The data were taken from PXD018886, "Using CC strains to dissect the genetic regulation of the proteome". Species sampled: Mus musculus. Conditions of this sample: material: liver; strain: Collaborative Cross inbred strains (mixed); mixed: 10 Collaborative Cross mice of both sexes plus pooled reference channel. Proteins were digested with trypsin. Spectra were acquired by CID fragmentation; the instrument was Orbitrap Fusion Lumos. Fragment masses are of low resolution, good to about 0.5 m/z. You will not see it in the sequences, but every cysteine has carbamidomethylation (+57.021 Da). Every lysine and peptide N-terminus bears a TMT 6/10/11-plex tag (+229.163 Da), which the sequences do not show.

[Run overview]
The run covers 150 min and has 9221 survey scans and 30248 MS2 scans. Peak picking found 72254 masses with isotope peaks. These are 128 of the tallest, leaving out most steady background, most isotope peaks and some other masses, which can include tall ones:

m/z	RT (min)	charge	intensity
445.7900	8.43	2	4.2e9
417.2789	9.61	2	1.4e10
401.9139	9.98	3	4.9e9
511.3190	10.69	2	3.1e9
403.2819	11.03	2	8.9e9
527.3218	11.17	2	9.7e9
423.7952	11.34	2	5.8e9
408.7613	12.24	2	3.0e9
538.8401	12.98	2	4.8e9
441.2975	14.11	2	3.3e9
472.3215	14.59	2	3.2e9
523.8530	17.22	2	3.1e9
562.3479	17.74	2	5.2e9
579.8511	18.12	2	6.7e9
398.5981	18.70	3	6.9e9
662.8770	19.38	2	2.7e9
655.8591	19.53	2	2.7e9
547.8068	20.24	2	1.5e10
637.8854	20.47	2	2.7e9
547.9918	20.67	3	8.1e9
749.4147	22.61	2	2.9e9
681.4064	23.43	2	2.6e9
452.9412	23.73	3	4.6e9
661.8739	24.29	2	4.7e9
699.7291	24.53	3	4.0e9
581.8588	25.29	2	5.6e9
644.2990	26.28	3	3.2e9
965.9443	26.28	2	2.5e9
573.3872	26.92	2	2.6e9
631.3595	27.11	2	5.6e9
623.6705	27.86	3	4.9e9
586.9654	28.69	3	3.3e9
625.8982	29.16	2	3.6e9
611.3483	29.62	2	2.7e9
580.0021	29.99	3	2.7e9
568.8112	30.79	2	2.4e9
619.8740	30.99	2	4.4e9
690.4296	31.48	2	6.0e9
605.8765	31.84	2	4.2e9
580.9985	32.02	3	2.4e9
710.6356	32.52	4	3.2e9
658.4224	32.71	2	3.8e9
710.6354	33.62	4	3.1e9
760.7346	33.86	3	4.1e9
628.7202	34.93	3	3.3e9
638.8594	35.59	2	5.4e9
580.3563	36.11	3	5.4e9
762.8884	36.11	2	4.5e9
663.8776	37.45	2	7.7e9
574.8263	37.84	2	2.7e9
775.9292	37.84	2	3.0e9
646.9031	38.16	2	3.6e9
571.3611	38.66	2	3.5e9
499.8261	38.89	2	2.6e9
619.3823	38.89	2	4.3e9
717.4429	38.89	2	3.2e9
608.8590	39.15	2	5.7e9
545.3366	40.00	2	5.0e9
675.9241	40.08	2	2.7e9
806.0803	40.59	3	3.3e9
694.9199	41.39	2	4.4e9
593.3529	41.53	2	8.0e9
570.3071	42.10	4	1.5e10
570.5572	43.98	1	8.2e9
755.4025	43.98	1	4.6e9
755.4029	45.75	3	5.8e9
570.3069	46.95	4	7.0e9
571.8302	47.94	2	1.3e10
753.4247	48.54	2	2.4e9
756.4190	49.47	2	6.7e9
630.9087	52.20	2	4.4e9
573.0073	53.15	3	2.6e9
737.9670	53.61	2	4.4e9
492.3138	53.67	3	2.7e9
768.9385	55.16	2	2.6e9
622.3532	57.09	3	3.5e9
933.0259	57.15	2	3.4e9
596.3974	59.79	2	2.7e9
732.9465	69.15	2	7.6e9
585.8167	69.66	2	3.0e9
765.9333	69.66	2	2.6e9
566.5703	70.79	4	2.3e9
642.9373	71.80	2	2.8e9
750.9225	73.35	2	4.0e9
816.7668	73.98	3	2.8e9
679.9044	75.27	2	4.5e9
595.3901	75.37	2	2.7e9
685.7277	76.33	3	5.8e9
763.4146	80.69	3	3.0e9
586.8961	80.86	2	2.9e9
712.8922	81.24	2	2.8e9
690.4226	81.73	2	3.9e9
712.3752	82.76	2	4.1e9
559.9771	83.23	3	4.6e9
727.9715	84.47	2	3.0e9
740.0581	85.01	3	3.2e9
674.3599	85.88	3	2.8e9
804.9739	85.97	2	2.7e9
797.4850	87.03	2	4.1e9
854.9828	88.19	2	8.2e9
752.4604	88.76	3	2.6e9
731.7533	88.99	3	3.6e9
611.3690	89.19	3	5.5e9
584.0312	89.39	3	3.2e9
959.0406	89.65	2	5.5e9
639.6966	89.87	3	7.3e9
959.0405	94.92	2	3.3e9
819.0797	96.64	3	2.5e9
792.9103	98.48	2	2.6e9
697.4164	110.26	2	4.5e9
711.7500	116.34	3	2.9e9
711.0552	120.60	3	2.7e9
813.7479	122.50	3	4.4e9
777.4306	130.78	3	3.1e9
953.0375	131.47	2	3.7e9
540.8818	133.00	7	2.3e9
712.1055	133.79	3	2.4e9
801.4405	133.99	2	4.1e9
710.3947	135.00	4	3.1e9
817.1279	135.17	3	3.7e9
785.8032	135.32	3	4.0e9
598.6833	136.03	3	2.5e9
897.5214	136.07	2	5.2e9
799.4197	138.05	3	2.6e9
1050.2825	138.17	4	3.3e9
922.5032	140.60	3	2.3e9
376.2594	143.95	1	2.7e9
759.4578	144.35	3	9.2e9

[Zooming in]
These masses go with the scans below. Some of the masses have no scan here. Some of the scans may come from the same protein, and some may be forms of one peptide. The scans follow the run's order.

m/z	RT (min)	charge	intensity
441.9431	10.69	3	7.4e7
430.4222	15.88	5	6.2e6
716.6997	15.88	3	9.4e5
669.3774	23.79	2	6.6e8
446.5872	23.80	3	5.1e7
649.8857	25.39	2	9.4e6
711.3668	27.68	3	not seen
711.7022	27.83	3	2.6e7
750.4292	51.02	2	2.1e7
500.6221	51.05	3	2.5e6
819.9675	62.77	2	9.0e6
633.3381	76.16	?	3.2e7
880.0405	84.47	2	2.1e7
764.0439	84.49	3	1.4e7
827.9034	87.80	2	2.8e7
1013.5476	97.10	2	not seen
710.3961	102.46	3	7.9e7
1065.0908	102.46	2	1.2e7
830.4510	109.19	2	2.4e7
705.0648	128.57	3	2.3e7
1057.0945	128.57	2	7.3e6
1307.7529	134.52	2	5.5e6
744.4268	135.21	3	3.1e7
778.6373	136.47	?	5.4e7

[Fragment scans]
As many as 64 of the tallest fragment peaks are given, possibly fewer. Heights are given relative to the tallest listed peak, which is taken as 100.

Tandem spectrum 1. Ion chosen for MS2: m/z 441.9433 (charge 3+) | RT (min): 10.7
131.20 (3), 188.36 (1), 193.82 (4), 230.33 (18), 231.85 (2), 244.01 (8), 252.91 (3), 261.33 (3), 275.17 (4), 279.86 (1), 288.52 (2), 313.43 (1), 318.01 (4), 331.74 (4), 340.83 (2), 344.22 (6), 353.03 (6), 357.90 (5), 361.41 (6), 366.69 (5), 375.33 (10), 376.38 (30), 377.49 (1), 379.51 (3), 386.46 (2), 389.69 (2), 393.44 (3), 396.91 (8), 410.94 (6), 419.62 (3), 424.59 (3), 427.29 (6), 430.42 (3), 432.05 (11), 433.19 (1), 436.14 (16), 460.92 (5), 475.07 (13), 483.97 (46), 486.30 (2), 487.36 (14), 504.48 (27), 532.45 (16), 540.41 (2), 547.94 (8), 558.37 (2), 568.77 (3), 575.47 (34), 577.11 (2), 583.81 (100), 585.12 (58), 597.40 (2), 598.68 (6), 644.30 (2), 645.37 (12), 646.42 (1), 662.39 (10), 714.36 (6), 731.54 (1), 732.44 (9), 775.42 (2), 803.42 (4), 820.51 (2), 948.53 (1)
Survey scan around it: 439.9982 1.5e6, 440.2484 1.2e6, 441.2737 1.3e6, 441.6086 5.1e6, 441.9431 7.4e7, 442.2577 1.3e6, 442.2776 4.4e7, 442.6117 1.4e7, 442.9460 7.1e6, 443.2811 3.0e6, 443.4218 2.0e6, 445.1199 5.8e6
Peak identities:
m/z 376.38: y1+ +K
m/z 504.48: y2+ +Q
m/z 252.91: y2++
m/z 575.47: y3+ +A
m/z 775.42: y5+ +LS
m/z 386.46: b1+ +R
m/z 193.82: b1++
m/z 375.33: b4++ +YLS
m/z 820.51: b5+ +A
m/z 410.94: b5++
m/z 475.07: b6++ +Q
m/z 487.36: y2-NH3+
m/z 532.45: b2-NH3+
m/z 732.44: b4-NH3+
m/z 645.37: b3-NH3+ or y4-NH3+
m/z 662.39: y4+ or b3+
m/z 436.14: prec-H2O+++
m/z 377.49: y1+ M+1
What it could be:
- RYLSAQK, almost certain, 98%

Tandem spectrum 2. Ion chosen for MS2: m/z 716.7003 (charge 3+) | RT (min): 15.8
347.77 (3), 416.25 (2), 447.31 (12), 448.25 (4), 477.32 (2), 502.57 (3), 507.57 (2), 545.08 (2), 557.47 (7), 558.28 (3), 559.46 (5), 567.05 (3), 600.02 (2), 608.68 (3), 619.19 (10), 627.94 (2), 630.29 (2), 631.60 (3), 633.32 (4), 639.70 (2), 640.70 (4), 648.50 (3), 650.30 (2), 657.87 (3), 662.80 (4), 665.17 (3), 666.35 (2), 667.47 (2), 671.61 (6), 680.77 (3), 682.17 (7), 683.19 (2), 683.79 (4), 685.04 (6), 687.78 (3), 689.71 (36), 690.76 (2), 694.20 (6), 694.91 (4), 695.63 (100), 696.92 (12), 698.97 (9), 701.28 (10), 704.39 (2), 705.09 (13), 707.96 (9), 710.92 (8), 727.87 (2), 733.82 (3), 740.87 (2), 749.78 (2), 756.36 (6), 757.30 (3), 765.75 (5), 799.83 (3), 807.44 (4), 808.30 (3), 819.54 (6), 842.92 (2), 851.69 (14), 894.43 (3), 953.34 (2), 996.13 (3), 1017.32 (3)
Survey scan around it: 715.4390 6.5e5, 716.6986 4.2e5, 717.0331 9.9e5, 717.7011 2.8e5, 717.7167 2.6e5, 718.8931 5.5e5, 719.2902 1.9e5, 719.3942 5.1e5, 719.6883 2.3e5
Peak identities:
m/z 447.31: y4+
m/z 619.19: y6+ +GD
m/z 756.36: y7+ +H
m/z 557.47: b3+ +DLV
m/z 807.44: b5+ +HL
m/z 894.43: b6+ +S
m/z 696.92: b10++
m/z 851.69: b13++ +HGD
m/z 448.25: y4+ M+1
m/z 558.28: b3+ M+1
m/z 757.30: y7+ M+1
m/z 808.30: b5+ M+1
What it could be:
- DLVHLSHTM[Oxidation]LHGDGTNR, almost certain, 99%

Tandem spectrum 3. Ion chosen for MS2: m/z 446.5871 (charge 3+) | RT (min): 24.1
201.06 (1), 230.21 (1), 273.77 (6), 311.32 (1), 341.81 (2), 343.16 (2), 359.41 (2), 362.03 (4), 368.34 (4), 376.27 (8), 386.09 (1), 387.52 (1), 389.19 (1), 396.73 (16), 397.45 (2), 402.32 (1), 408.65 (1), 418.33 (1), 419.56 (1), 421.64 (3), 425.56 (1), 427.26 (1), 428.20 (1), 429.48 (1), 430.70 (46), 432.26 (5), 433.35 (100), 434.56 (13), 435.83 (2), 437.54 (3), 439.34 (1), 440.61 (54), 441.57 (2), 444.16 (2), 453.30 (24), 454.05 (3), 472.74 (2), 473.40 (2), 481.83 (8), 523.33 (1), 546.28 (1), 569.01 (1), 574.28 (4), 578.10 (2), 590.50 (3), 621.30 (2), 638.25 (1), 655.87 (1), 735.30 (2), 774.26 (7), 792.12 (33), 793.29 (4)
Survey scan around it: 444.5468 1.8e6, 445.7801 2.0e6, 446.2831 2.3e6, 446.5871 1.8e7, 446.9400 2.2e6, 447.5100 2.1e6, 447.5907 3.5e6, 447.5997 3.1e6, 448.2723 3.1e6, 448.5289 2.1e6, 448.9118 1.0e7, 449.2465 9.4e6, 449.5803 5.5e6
Peak identities:
m/z 376.27: y1+ +K
m/z 433.35: y2+ +G
m/z 273.77: y3++ +I
m/z 621.30: b3+ +DFE
m/z 368.34: b4++ +N
m/z 396.73: b5++ +G
m/z 453.30: b6++ +I
m/z 481.83: b7++ +G
m/z 774.26: b5-H2O+
m/z 440.61: prec-H2O+++
What it could be:
- DFENGIGK, almost certain, 99%

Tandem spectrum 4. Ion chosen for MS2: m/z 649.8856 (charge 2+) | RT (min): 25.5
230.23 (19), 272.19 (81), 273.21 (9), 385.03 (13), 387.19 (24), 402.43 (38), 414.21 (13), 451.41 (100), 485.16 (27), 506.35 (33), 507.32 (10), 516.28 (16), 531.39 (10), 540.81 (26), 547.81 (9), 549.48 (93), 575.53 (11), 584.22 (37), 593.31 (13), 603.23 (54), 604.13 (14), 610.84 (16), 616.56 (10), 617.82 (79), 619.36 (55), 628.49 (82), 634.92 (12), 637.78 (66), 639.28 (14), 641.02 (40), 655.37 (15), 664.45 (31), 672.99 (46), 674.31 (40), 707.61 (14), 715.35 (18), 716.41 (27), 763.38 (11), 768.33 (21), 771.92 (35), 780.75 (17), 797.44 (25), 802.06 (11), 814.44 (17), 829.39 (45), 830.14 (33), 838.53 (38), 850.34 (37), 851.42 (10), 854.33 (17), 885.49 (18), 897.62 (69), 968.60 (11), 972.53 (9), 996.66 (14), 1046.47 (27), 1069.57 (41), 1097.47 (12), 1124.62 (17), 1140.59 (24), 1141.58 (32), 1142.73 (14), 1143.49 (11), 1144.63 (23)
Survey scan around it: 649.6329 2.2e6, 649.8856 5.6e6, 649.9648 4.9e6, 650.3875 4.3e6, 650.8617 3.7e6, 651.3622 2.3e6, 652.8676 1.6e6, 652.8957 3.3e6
Peak identities:
m/z 402.43: y3+ +VQR
m/z 531.39: y4+ +E
m/z 715.35: y6+ +AL
m/z 814.44: y7+ +V
m/z 885.49: y8+ +A
m/z 972.53: y9+ +S
m/z 414.21: b2+ +PS
m/z 485.16: b3+ +A
m/z 584.22: b4+ +V
m/z 655.37: b5+ +A
m/z 768.33: b6+ +L
m/z 897.62: b7+ +E
m/z 996.66: b8+ +V
m/z 1124.62: b9+ +Q
m/z 797.44: y7-NH3+
m/z 641.02: prec-H2O++
What it could be:
- PSAVALEVQR, almost certain, 99%

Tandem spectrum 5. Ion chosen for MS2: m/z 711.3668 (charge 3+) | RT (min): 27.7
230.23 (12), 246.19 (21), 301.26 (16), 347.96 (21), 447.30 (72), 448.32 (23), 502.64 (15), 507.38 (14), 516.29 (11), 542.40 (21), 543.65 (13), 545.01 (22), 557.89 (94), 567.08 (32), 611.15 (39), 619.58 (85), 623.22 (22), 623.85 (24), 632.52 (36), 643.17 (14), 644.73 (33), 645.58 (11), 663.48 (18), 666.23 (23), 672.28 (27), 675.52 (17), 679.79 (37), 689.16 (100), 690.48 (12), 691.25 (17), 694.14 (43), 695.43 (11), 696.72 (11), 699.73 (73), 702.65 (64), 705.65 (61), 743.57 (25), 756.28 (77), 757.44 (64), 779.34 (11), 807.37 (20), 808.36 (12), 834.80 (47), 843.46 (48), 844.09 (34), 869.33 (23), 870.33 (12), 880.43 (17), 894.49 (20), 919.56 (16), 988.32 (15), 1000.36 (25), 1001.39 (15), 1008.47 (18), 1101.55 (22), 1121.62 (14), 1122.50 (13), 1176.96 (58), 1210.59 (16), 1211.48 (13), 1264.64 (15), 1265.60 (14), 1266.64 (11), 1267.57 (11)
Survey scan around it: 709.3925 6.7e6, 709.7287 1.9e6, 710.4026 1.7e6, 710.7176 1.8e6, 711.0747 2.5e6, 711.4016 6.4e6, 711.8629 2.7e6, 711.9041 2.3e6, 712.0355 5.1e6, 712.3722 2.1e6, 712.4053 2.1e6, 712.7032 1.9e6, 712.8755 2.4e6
Relative to scan 2, this peptide measures about 16.00 Da lighter. Recurring here: that scan's b5+, y4+ and y7+. Shifted by that mass, divided by the ion's charge: scan 2's b10++ to 689.16, b13++ to 843.46.
Peak identities:
m/z 447.30: y4+
m/z 756.28: y7+ +HGD
m/z 869.33: y8+ +L
m/z 1000.36: y9+ +M
m/z 1101.55: y10+ +T
m/z 663.48: y12++ +SH
m/z 694.14: b4+
m/z 347.96: b4++
m/z 807.37: b5+ +L
m/z 516.29: b7++ +SH
m/z 567.08: b8++ +T
m/z 632.52: b9++ +M
m/z 689.16: b10++ +L
m/z 843.46: b13++ +HGD
m/z 542.40: y10-H2O++
m/z 557.89: b8-H2O++
m/z 679.79: b10-H2O++
m/z 619.58: y11++ or y6+
m/z 894.49: b6+ or y16++
m/z 705.65: prec-H2O+++
m/z 448.32: y4+ M+1
m/z 808.36: b5+ M+1
m/z 870.33: y8+ M+1
m/z 1001.39: y9+ M+1
What it could be:
- DLVHLSHTMLHGDGTNR, almost certain, 99%

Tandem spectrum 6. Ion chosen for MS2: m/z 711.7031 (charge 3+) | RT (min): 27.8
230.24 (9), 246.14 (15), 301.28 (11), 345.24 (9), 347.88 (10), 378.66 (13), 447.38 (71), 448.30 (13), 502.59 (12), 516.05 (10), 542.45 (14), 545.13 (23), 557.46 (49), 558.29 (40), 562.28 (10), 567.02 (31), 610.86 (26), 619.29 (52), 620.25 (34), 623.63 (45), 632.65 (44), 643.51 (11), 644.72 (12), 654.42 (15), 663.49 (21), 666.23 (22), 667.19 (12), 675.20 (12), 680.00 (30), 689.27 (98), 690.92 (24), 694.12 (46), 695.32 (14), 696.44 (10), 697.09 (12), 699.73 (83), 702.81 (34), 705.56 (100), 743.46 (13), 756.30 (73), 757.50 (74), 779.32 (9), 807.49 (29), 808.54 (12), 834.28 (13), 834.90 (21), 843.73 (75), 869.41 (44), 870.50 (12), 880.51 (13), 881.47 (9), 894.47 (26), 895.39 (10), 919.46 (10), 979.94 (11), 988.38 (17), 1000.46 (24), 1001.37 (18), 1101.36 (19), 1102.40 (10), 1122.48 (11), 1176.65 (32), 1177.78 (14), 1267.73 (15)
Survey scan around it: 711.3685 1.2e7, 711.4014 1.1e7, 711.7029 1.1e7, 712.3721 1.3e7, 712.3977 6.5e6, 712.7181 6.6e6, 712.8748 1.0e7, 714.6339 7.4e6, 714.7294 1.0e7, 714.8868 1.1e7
Peak identities:
m/z 447.38: y4+
m/z 562.28: y5+ +D
m/z 619.29: y6+ +G
m/z 756.30: y7+ +H
m/z 869.41: y8+ +L
m/z 1000.46: y9+ +M
m/z 1101.36: y10+ +T
m/z 663.49: y12++ +SH
m/z 345.24: b1+ +D
m/z 557.46: b3+ +LV
m/z 347.88: b4++ +H
m/z 807.49: b5+ +L
m/z 567.02: b8++ +SHT
m/z 632.65: b9++ +M
m/z 689.27: b10++ +L
m/z 757.50: b11++ +H
m/z 843.73: b13++ +GD
m/z 979.94: b16++ +GTN
m/z 610.86: y11-H2O++
m/z 654.42: y12-H2O++
m/z 680.00: b10-H2O++
m/z 894.47: y16++ or b6+
m/z 705.56: prec-H2O+++
m/z 448.30: y4+ M+1
m/z 808.54: b5+ M+1
m/z 870.50: y8+ M+1
m/z 1001.37: y9+ M+1
m/z 1102.40: y10+ M+1
What it could be:
- DLVHLSHTMLHGDGTNR selected as M+1, almost certain, 99%

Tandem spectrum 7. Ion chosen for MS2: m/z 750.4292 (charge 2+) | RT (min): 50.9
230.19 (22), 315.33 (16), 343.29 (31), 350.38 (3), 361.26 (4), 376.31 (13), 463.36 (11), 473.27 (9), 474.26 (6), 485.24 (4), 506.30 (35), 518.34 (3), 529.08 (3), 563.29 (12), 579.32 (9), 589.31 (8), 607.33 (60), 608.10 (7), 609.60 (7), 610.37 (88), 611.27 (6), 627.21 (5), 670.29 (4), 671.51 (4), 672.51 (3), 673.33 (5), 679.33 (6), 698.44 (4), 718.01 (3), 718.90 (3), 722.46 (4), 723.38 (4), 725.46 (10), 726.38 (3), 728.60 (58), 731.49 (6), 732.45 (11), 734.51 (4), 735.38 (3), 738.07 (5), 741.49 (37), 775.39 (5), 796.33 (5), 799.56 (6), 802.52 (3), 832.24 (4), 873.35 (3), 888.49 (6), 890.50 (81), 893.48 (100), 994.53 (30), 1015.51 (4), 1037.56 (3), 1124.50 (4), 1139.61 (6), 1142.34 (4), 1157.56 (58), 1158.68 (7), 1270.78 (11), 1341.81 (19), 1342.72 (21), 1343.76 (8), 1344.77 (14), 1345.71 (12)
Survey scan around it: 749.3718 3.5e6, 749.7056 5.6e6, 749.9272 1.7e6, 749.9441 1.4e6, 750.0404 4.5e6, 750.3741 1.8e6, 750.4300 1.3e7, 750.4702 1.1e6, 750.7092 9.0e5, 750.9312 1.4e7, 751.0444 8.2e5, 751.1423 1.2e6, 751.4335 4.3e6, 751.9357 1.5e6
Peak identities:
m/z 376.31: y1+ +K
m/z 463.36: y2+ +S
m/z 610.37: y3+ +F
m/z 725.46: y4+ +D
m/z 893.48: y6+ +PA
m/z 994.53: y7+ +T
m/z 1157.56: y8+ +Y
m/z 343.29: b1+ +I
m/z 506.30: b2+ +Y
m/z 607.33: b3+ +T
m/z 775.39: b5+ +PA
m/z 890.50: b6+ +D
m/z 1037.56: b7+ +F
m/z 1124.50: b8+ +S
m/z 1139.61: y8-H2O+
m/z 589.31: b3-H2O+
m/z 315.33: a1+
m/z 579.32: a3+
m/z 741.49: prec-H2O++
m/z 611.27: y3+ M+1
m/z 726.38: y4+ M+1
m/z 1158.68: y8+ M+1
What it could be:
- IYTPADFSK, almost certain, 99%

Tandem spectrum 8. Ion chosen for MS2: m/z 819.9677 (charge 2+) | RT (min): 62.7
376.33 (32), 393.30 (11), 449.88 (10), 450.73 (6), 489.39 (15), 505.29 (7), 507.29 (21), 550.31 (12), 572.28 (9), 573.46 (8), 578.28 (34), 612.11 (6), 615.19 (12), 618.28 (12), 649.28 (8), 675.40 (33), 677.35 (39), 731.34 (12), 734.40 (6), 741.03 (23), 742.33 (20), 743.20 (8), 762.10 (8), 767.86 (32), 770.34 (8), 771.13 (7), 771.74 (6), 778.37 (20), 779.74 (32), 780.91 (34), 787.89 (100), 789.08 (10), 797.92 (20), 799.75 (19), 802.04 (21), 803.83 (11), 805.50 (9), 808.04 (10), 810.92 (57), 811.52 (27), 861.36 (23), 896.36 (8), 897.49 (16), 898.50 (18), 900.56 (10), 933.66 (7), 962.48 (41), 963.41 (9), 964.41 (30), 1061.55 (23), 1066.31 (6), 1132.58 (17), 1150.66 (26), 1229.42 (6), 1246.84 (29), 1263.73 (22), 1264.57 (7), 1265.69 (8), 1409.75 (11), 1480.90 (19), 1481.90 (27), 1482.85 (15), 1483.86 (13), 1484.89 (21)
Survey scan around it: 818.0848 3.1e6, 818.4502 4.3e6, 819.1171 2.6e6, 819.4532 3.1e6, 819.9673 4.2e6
Peak identities:
m/z 376.33: y1+ +K
m/z 489.39: y2+ +L
m/z 675.40: y3+ +W
m/z 861.36: y5+ +GE
m/z 962.48: y6+ +T
m/z 1061.55: y7+ +V
m/z 1132.58: y8+ +A
m/z 393.30: b1+ +Y
m/z 507.29: b2+ +N
m/z 578.28: b3+ +A
m/z 677.35: b4+ +V
m/z 778.37: b5+ +T
m/z 964.41: b7+ +GE
m/z 1150.66: b8+ +W
m/z 1263.73: b9+ +L
m/z 550.31: a3+
m/z 649.28: a4+
m/z 810.92: prec-H2O++
m/z 963.41: y6+ M+1
m/z 1264.57: b9+ M+1
What it could be:
- YNAVTGEWLK, almost certain, 99%

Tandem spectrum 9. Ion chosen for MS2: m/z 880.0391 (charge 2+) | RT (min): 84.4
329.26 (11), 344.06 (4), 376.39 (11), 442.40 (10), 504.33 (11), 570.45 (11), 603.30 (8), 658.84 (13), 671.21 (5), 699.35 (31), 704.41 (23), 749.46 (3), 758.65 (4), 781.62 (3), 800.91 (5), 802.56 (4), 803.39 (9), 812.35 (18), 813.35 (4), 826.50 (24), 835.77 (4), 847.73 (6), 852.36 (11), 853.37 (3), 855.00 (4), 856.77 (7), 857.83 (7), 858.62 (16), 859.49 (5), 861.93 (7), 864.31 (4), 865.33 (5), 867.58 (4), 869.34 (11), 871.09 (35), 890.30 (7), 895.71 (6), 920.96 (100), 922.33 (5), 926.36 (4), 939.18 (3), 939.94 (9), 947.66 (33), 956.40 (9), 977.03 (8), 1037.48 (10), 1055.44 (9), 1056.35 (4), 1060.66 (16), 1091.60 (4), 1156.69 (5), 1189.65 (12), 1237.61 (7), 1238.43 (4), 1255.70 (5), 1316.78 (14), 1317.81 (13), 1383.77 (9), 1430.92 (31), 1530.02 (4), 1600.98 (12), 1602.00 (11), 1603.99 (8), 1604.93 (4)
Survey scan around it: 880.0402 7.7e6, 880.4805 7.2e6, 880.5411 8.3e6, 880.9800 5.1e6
Peak identities:
m/z 376.39: y1+ +K
m/z 504.33: y2+ +Q
m/z 603.30: y3+ +V
m/z 704.41: y4+ +T
m/z 803.39: y5+ +V
m/z 947.66: y7+ +GS
m/z 1060.66: y8+ +L
m/z 1189.65: y9+ +E
m/z 1430.92: y11+ +LQ
m/z 329.26: b1+ +V
m/z 442.40: b2+ +L
m/z 570.45: b3+ +Q
m/z 699.35: b4+ +E
m/z 812.35: b5+ +L
m/z 869.34: b6+ +G
m/z 956.40: b7+ +S
m/z 1055.44: b8+ +V
m/z 1156.69: b9+ +T
m/z 1255.70: b10+ +V
m/z 1383.77: b11+ +Q
m/z 852.36: b6-NH3+
m/z 1037.48: b8-H2O+
m/z 1237.61: b10-H2O+
m/z 871.09: prec-H2O++
m/z 813.35: b5+ M+1
m/z 853.37: b6-NH3+ M+1
m/z 1056.35: b8+ M+1
m/z 1238.43: b10-H2O+ M+1
What it could be:
- VLQELGSVTVQK, almost certain, 99%

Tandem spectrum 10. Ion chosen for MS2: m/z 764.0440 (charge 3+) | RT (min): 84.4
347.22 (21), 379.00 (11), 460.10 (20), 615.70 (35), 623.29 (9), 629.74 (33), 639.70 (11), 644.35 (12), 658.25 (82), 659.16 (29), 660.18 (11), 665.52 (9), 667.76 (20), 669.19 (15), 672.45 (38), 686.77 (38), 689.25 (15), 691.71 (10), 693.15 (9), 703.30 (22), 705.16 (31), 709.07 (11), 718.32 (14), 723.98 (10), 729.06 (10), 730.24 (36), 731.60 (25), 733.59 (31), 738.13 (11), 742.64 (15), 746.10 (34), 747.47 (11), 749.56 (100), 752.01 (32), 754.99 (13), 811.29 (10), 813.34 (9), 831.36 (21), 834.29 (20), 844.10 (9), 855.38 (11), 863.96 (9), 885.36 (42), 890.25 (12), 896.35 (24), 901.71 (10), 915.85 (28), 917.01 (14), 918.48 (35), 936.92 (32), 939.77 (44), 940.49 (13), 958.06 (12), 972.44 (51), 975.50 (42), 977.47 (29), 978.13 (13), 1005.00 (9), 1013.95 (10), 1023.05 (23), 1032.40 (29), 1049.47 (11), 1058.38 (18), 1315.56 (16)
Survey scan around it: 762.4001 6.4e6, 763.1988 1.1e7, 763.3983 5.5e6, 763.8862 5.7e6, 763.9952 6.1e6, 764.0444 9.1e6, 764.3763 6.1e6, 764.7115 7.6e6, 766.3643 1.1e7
Peak identities:
m/z 347.22: y3+ +TAR
m/z 623.29: y5+ +YL
m/z 885.36: y7+ +DM[Oxidation]
m/z 1032.40: y8+ +F
m/z 1315.56: y10+ +PW
m/z 658.25: y10++
m/z 686.77: y11++ +G
m/z 730.24: y12++ +S
m/z 718.32: b4+
m/z 831.36: b5+ +I
m/z 918.48: b6+ +S
m/z 975.50: b7+ +G
m/z 629.74: b9++ +PW
m/z 703.30: b10++ +F
m/z 834.29: b12++ +DM[Oxidation]
m/z 915.85: b13++ +Y
m/z 972.44: b14++ +L
m/z 1023.05: b15++ +T
m/z 1058.38: b16++ +A
m/z 813.34: b5-H2O+
m/z 752.01: b11-H2O++
m/z 1013.95: b15-H2O++
m/z 1049.47: b16-H2O++
m/z 460.10: y4+ or b6++
What it could be:
- HTSYISGPWFDM[Oxidation]YLTAR, almost certain, 99%

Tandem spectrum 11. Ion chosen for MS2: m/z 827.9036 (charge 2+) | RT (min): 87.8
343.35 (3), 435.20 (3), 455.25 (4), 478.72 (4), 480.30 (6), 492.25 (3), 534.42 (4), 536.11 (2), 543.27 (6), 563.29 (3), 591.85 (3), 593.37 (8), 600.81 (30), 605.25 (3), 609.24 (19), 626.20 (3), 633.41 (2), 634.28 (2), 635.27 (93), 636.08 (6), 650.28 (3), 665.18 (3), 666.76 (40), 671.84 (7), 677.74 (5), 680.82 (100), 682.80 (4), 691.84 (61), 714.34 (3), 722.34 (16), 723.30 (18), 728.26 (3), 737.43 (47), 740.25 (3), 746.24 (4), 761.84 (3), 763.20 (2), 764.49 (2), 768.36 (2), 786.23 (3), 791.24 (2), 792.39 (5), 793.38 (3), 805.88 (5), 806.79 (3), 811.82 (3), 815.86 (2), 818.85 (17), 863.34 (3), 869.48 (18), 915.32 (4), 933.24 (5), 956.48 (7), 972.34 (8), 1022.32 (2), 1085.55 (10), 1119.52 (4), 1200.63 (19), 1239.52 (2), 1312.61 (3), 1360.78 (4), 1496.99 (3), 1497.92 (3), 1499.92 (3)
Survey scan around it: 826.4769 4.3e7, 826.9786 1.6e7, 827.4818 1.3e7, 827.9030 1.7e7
Peak identities:
m/z 455.25: y3+ +CLY
m/z 786.23: y6+ +SED
m/z 933.24: y7+ +F
m/z 1312.61: y10+ +HLE
m/z 343.35: b1+ +I
m/z 480.30: b2+ +H
m/z 593.37: b3+ +L
m/z 722.34: b4+ +E
m/z 869.48: b5+ +F
m/z 956.48: b6+ +S
m/z 1085.55: b7+ +E
m/z 1200.63: b8+ +D
m/z 600.81: b8++
m/z 680.82: b9++ +C
m/z 737.43: b10++ +L
m/z 768.36: y6-H2O+
m/z 915.32: y7-H2O+
m/z 818.85: prec-H2O++
What it could be:
- IHLEFSEDCLY, almost certain, 99%

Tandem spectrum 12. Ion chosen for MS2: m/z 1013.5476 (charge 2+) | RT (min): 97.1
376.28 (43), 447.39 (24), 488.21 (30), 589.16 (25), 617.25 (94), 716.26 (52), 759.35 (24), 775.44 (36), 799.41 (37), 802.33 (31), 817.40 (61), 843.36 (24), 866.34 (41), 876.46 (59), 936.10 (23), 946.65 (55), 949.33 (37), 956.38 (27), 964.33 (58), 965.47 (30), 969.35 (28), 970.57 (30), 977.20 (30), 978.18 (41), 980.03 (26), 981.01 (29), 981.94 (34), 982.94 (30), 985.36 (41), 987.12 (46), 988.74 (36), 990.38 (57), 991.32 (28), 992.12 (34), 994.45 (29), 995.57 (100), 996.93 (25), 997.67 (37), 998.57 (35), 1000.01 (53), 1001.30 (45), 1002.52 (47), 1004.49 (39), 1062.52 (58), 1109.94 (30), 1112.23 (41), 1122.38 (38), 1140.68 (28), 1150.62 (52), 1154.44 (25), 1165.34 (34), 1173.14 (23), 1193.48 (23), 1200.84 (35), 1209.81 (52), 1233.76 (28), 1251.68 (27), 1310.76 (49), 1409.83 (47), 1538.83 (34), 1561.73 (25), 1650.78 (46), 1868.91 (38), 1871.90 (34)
Peak identities:
m/z 376.28: y1+ +K
m/z 447.39: y2+ +A
m/z 775.44: y5+ +QSL
m/z 876.46: y6+ +T
m/z 1062.52: y7+ +W
m/z 1209.81: y8+ +F
m/z 1310.76: y9+ +T
m/z 1409.83: y10+ +V
m/z 1538.83: y11+ +E
m/z 488.21: b2+ +EE
m/z 617.25: b3+ +E
m/z 716.26: b4+ +V
m/z 817.40: b5+ +T
m/z 964.33: b6+ +F
m/z 1150.62: b7+ +W
m/z 1251.68: b8+ +T
m/z 1650.78: b12+
m/z 799.41: b5-H2O+
m/z 1233.76: b8-H2O+
m/z 1561.73: b11-H2O+
m/z 589.16: a3+
m/z 1004.49: prec-H2O++
m/z 965.47: b6+ M+1
What it could be:
- EEEVTFWTQSLAK, almost certain, 99%

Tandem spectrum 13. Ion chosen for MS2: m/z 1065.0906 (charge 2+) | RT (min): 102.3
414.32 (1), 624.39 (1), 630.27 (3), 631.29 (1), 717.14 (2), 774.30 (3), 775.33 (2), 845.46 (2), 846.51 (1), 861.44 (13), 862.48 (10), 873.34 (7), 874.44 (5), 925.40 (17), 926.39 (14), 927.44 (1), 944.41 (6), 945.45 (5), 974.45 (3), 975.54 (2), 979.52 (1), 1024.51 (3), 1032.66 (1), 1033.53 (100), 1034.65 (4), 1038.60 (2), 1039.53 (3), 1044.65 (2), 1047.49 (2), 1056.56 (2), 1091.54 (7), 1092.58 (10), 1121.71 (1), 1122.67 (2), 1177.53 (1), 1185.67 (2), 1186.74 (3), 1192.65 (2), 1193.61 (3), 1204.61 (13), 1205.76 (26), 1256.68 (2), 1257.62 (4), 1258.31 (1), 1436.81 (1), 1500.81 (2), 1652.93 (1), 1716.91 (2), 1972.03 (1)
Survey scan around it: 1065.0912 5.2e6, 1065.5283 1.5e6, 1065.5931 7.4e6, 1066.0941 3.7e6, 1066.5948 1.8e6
Peak identities:
m/z 624.39: y3+ +FTK
m/z 925.40: y6+ +PGM[Oxidation]
m/z 1038.60: y7+ +I
m/z 1185.67: y8+ +F
m/z 1256.68: y9+ +A
m/z 630.27: b4+
m/z 774.30: b6+ +SG
m/z 873.34: b7+ +V
m/z 944.41: b8+ +A
m/z 1091.54: b9+ +F
m/z 1204.61: b10+ +I
m/z 1186.74: b10-H2O+
m/z 631.29: b4+ M+1
m/z 775.33: b6+ M+1
m/z 874.44: b7+ M+1
What it could be:
- AISESGVAFIPGM[Oxidation]FTK, almost certain, 98%

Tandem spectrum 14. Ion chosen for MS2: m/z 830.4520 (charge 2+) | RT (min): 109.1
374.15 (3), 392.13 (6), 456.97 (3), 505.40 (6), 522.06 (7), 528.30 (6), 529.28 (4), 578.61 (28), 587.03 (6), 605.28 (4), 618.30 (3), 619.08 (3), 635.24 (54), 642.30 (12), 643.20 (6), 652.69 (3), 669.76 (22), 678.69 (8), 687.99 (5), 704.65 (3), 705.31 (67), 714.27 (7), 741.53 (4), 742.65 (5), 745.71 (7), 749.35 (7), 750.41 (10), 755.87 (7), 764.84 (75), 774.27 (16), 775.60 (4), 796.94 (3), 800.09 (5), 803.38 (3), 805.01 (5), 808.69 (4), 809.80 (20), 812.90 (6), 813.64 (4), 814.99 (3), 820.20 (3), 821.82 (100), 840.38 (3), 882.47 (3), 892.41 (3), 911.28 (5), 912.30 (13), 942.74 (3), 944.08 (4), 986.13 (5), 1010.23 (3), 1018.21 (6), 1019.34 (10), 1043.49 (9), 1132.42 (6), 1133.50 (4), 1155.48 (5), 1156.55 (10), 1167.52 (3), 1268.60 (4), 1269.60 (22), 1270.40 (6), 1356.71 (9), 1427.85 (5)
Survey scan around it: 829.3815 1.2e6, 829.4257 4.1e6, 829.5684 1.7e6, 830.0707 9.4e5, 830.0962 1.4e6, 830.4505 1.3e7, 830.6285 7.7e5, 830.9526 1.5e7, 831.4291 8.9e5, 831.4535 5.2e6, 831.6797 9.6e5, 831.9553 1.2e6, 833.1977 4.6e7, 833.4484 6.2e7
Peak identities:
m/z 392.13: y4+
m/z 505.40: y5+ +L
m/z 618.30: y6+ +L
m/z 749.35: y7+ +M
m/z 1132.42: y11+
m/z 528.30: b3+ +NIA
m/z 642.30: b4+ +N
m/z 840.38: b6+ +PT
m/z 1155.48: b9+ +AML
m/z 1268.60: b10+ +L
m/z 374.15: y4-H2O+
m/z 803.38: y8-NH3+
m/z 821.82: prec-H2O++
m/z 643.20: b4+ M+1
m/z 1133.50: y11+ M+1
What it could be:
- NIANPTAMLLSATN, highly likely, 90%

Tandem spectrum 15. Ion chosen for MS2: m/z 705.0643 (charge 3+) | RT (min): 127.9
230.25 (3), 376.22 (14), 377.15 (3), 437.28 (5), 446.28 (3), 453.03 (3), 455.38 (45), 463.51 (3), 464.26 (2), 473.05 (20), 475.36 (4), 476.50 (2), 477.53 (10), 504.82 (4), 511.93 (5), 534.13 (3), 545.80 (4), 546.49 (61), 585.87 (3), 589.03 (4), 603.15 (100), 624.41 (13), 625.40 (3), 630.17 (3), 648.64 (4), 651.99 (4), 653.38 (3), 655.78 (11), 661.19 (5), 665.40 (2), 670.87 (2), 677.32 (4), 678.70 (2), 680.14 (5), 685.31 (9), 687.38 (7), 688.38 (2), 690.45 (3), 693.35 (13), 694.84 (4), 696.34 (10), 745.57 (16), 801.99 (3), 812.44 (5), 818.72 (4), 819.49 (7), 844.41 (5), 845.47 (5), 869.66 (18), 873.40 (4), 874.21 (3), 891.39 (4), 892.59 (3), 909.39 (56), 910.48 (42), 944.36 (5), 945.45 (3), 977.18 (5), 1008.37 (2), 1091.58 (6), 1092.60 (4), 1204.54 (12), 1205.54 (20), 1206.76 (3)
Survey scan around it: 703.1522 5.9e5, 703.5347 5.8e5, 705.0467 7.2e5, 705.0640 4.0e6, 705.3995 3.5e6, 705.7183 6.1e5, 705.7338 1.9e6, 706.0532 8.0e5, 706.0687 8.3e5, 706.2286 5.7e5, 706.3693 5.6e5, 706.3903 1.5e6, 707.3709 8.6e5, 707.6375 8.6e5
Against scan 13, the neutral mass is about 16.00 Da lighter. The peaks in common include that scan's b7+, b9+, b10+ and y3+. Shifted by that mass: that scan's y6+ to 909.39.
Peak identities:
m/z 376.22: y1+ +K
m/z 624.41: y3+ +FT
m/z 812.44: y5+ +GM
m/z 909.39: y6+ +P
m/z 455.38: y6++
m/z 873.40: b7+
m/z 473.05: b8++ +A
m/z 1091.58: b9+ +F
m/z 546.49: b9++
m/z 1204.54: b10+ +I
m/z 603.15: b10++
m/z 745.57: b13++ +PGM
m/z 869.66: b15++ +FT
m/z 845.47: a7+
m/z 377.15: y1+ M+1
m/z 625.40: y3+ M+1
m/z 874.21: b7+ M+1
m/z 1092.60: b9+ M+1
What it could be:
- AISESGVAFIPGMFTK, almost certain, 99%

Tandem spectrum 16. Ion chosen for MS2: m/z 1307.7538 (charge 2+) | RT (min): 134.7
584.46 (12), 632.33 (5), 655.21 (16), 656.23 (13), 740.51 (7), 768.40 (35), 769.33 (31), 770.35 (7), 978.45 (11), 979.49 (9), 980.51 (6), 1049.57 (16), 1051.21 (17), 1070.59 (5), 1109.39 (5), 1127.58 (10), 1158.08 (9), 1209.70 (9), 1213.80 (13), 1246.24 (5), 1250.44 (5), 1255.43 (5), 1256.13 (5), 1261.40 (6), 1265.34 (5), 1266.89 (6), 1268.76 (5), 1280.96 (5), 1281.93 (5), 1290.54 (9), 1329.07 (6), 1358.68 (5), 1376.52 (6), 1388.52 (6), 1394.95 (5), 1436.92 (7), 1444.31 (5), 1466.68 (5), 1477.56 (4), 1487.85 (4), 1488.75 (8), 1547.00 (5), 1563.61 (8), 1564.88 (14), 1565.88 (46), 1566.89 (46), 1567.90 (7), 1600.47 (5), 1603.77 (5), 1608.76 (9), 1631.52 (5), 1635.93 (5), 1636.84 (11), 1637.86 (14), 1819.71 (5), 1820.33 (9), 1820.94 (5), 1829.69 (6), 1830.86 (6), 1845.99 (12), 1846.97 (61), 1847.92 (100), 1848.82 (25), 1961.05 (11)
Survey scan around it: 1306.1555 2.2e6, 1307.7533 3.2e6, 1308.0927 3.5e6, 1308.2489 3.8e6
Peak identities:
m/z 632.33: y6+
m/z 1564.88: y16+
m/z 1635.93: y17+ +A
m/z 1845.99: y19+ +PL
m/z 584.46: b4+
m/z 655.21: b5+ +A
m/z 768.40: b6+ +L
m/z 978.45: b8+ +PL
m/z 1049.57: b9+ +A
m/z 1487.85: b13+
m/z 1109.39: y12-NH3+
m/z 740.51: a6+
m/z 979.49: b8+ M+1
What it could be:
- APVSALPLAPNNLGGGPIILGAESR selected as M+1, highly likely, 85%

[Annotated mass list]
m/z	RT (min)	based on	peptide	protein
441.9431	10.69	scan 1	RYLSAQK	Cpt2
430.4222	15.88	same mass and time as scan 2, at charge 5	DLVHLSHTM[Oxidation]LHGDGTNR	Cpt2
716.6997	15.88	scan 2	DLVHLSHTM[Oxidation]LHGDGTNR	Cpt2
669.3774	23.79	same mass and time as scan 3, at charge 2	DFENGIGK	Cpt2
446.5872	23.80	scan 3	DFENGIGK	Cpt2
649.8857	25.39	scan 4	PSAVALEVQR	Eef2k
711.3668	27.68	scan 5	DLVHLSHTMLHGDGTNR	Cpt2
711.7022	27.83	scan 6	DLVHLSHTMLHGDGTNR selected as M+1	Cpt2
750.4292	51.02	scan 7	IYTPADFSK	Ces1f
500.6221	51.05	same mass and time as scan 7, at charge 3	IYTPADFSK	Ces1f
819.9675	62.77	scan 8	YNAVTGEWLK	Eef2k
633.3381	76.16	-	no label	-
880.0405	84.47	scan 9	VLQELGSVTVQK	Mtch2
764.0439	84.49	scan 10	HTSYISGPWFDM[Oxidation]YLTAR	Cpt2
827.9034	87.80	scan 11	IHLEFSEDCLY	Ces1f
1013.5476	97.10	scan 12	EEEVTFWTQSLAK	Ces1f
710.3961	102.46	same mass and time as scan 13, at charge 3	AISESGVAFIPGM[Oxidation]FTK	Ces1f
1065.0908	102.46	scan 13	AISESGVAFIPGM[Oxidation]FTK	Ces1f
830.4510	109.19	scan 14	NIANPTAMLLSATN	Idh3b
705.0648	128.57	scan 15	AISESGVAFIPGMFTK	Ces1f
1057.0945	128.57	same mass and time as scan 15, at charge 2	AISESGVAFIPGMFTK	Ces1f
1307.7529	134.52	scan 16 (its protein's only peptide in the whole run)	APVSALPLAPNNLGGGPIILGAESR selected as M+1	Stx5 (rests on one peptide)
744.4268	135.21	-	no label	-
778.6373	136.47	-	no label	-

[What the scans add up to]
- Scans 1, 2, 3, 5, 6 and 10: 4 peptides of Carnitine O-palmitoyltransferase 2, mitochondrial (Cpt2, P52825). These scans cover residues 63-69, 86-93, 108-124 and 334-350 of its 658 residues.
- Scans 4 and 8: 2 peptides of Eukaryotic elongation factor 2 kinase (Eef2k, O08796). These scans cover residues 116-125 and 498-507 of its 724 residues.
- Scans 7, 11, 12, 13 and 15: 4 peptides of Carboxylesterase 1F (Ces1f, Q91WU0). These scans cover residues 108-118, 121-129, 243-258 and 539-551 of its 561 residues.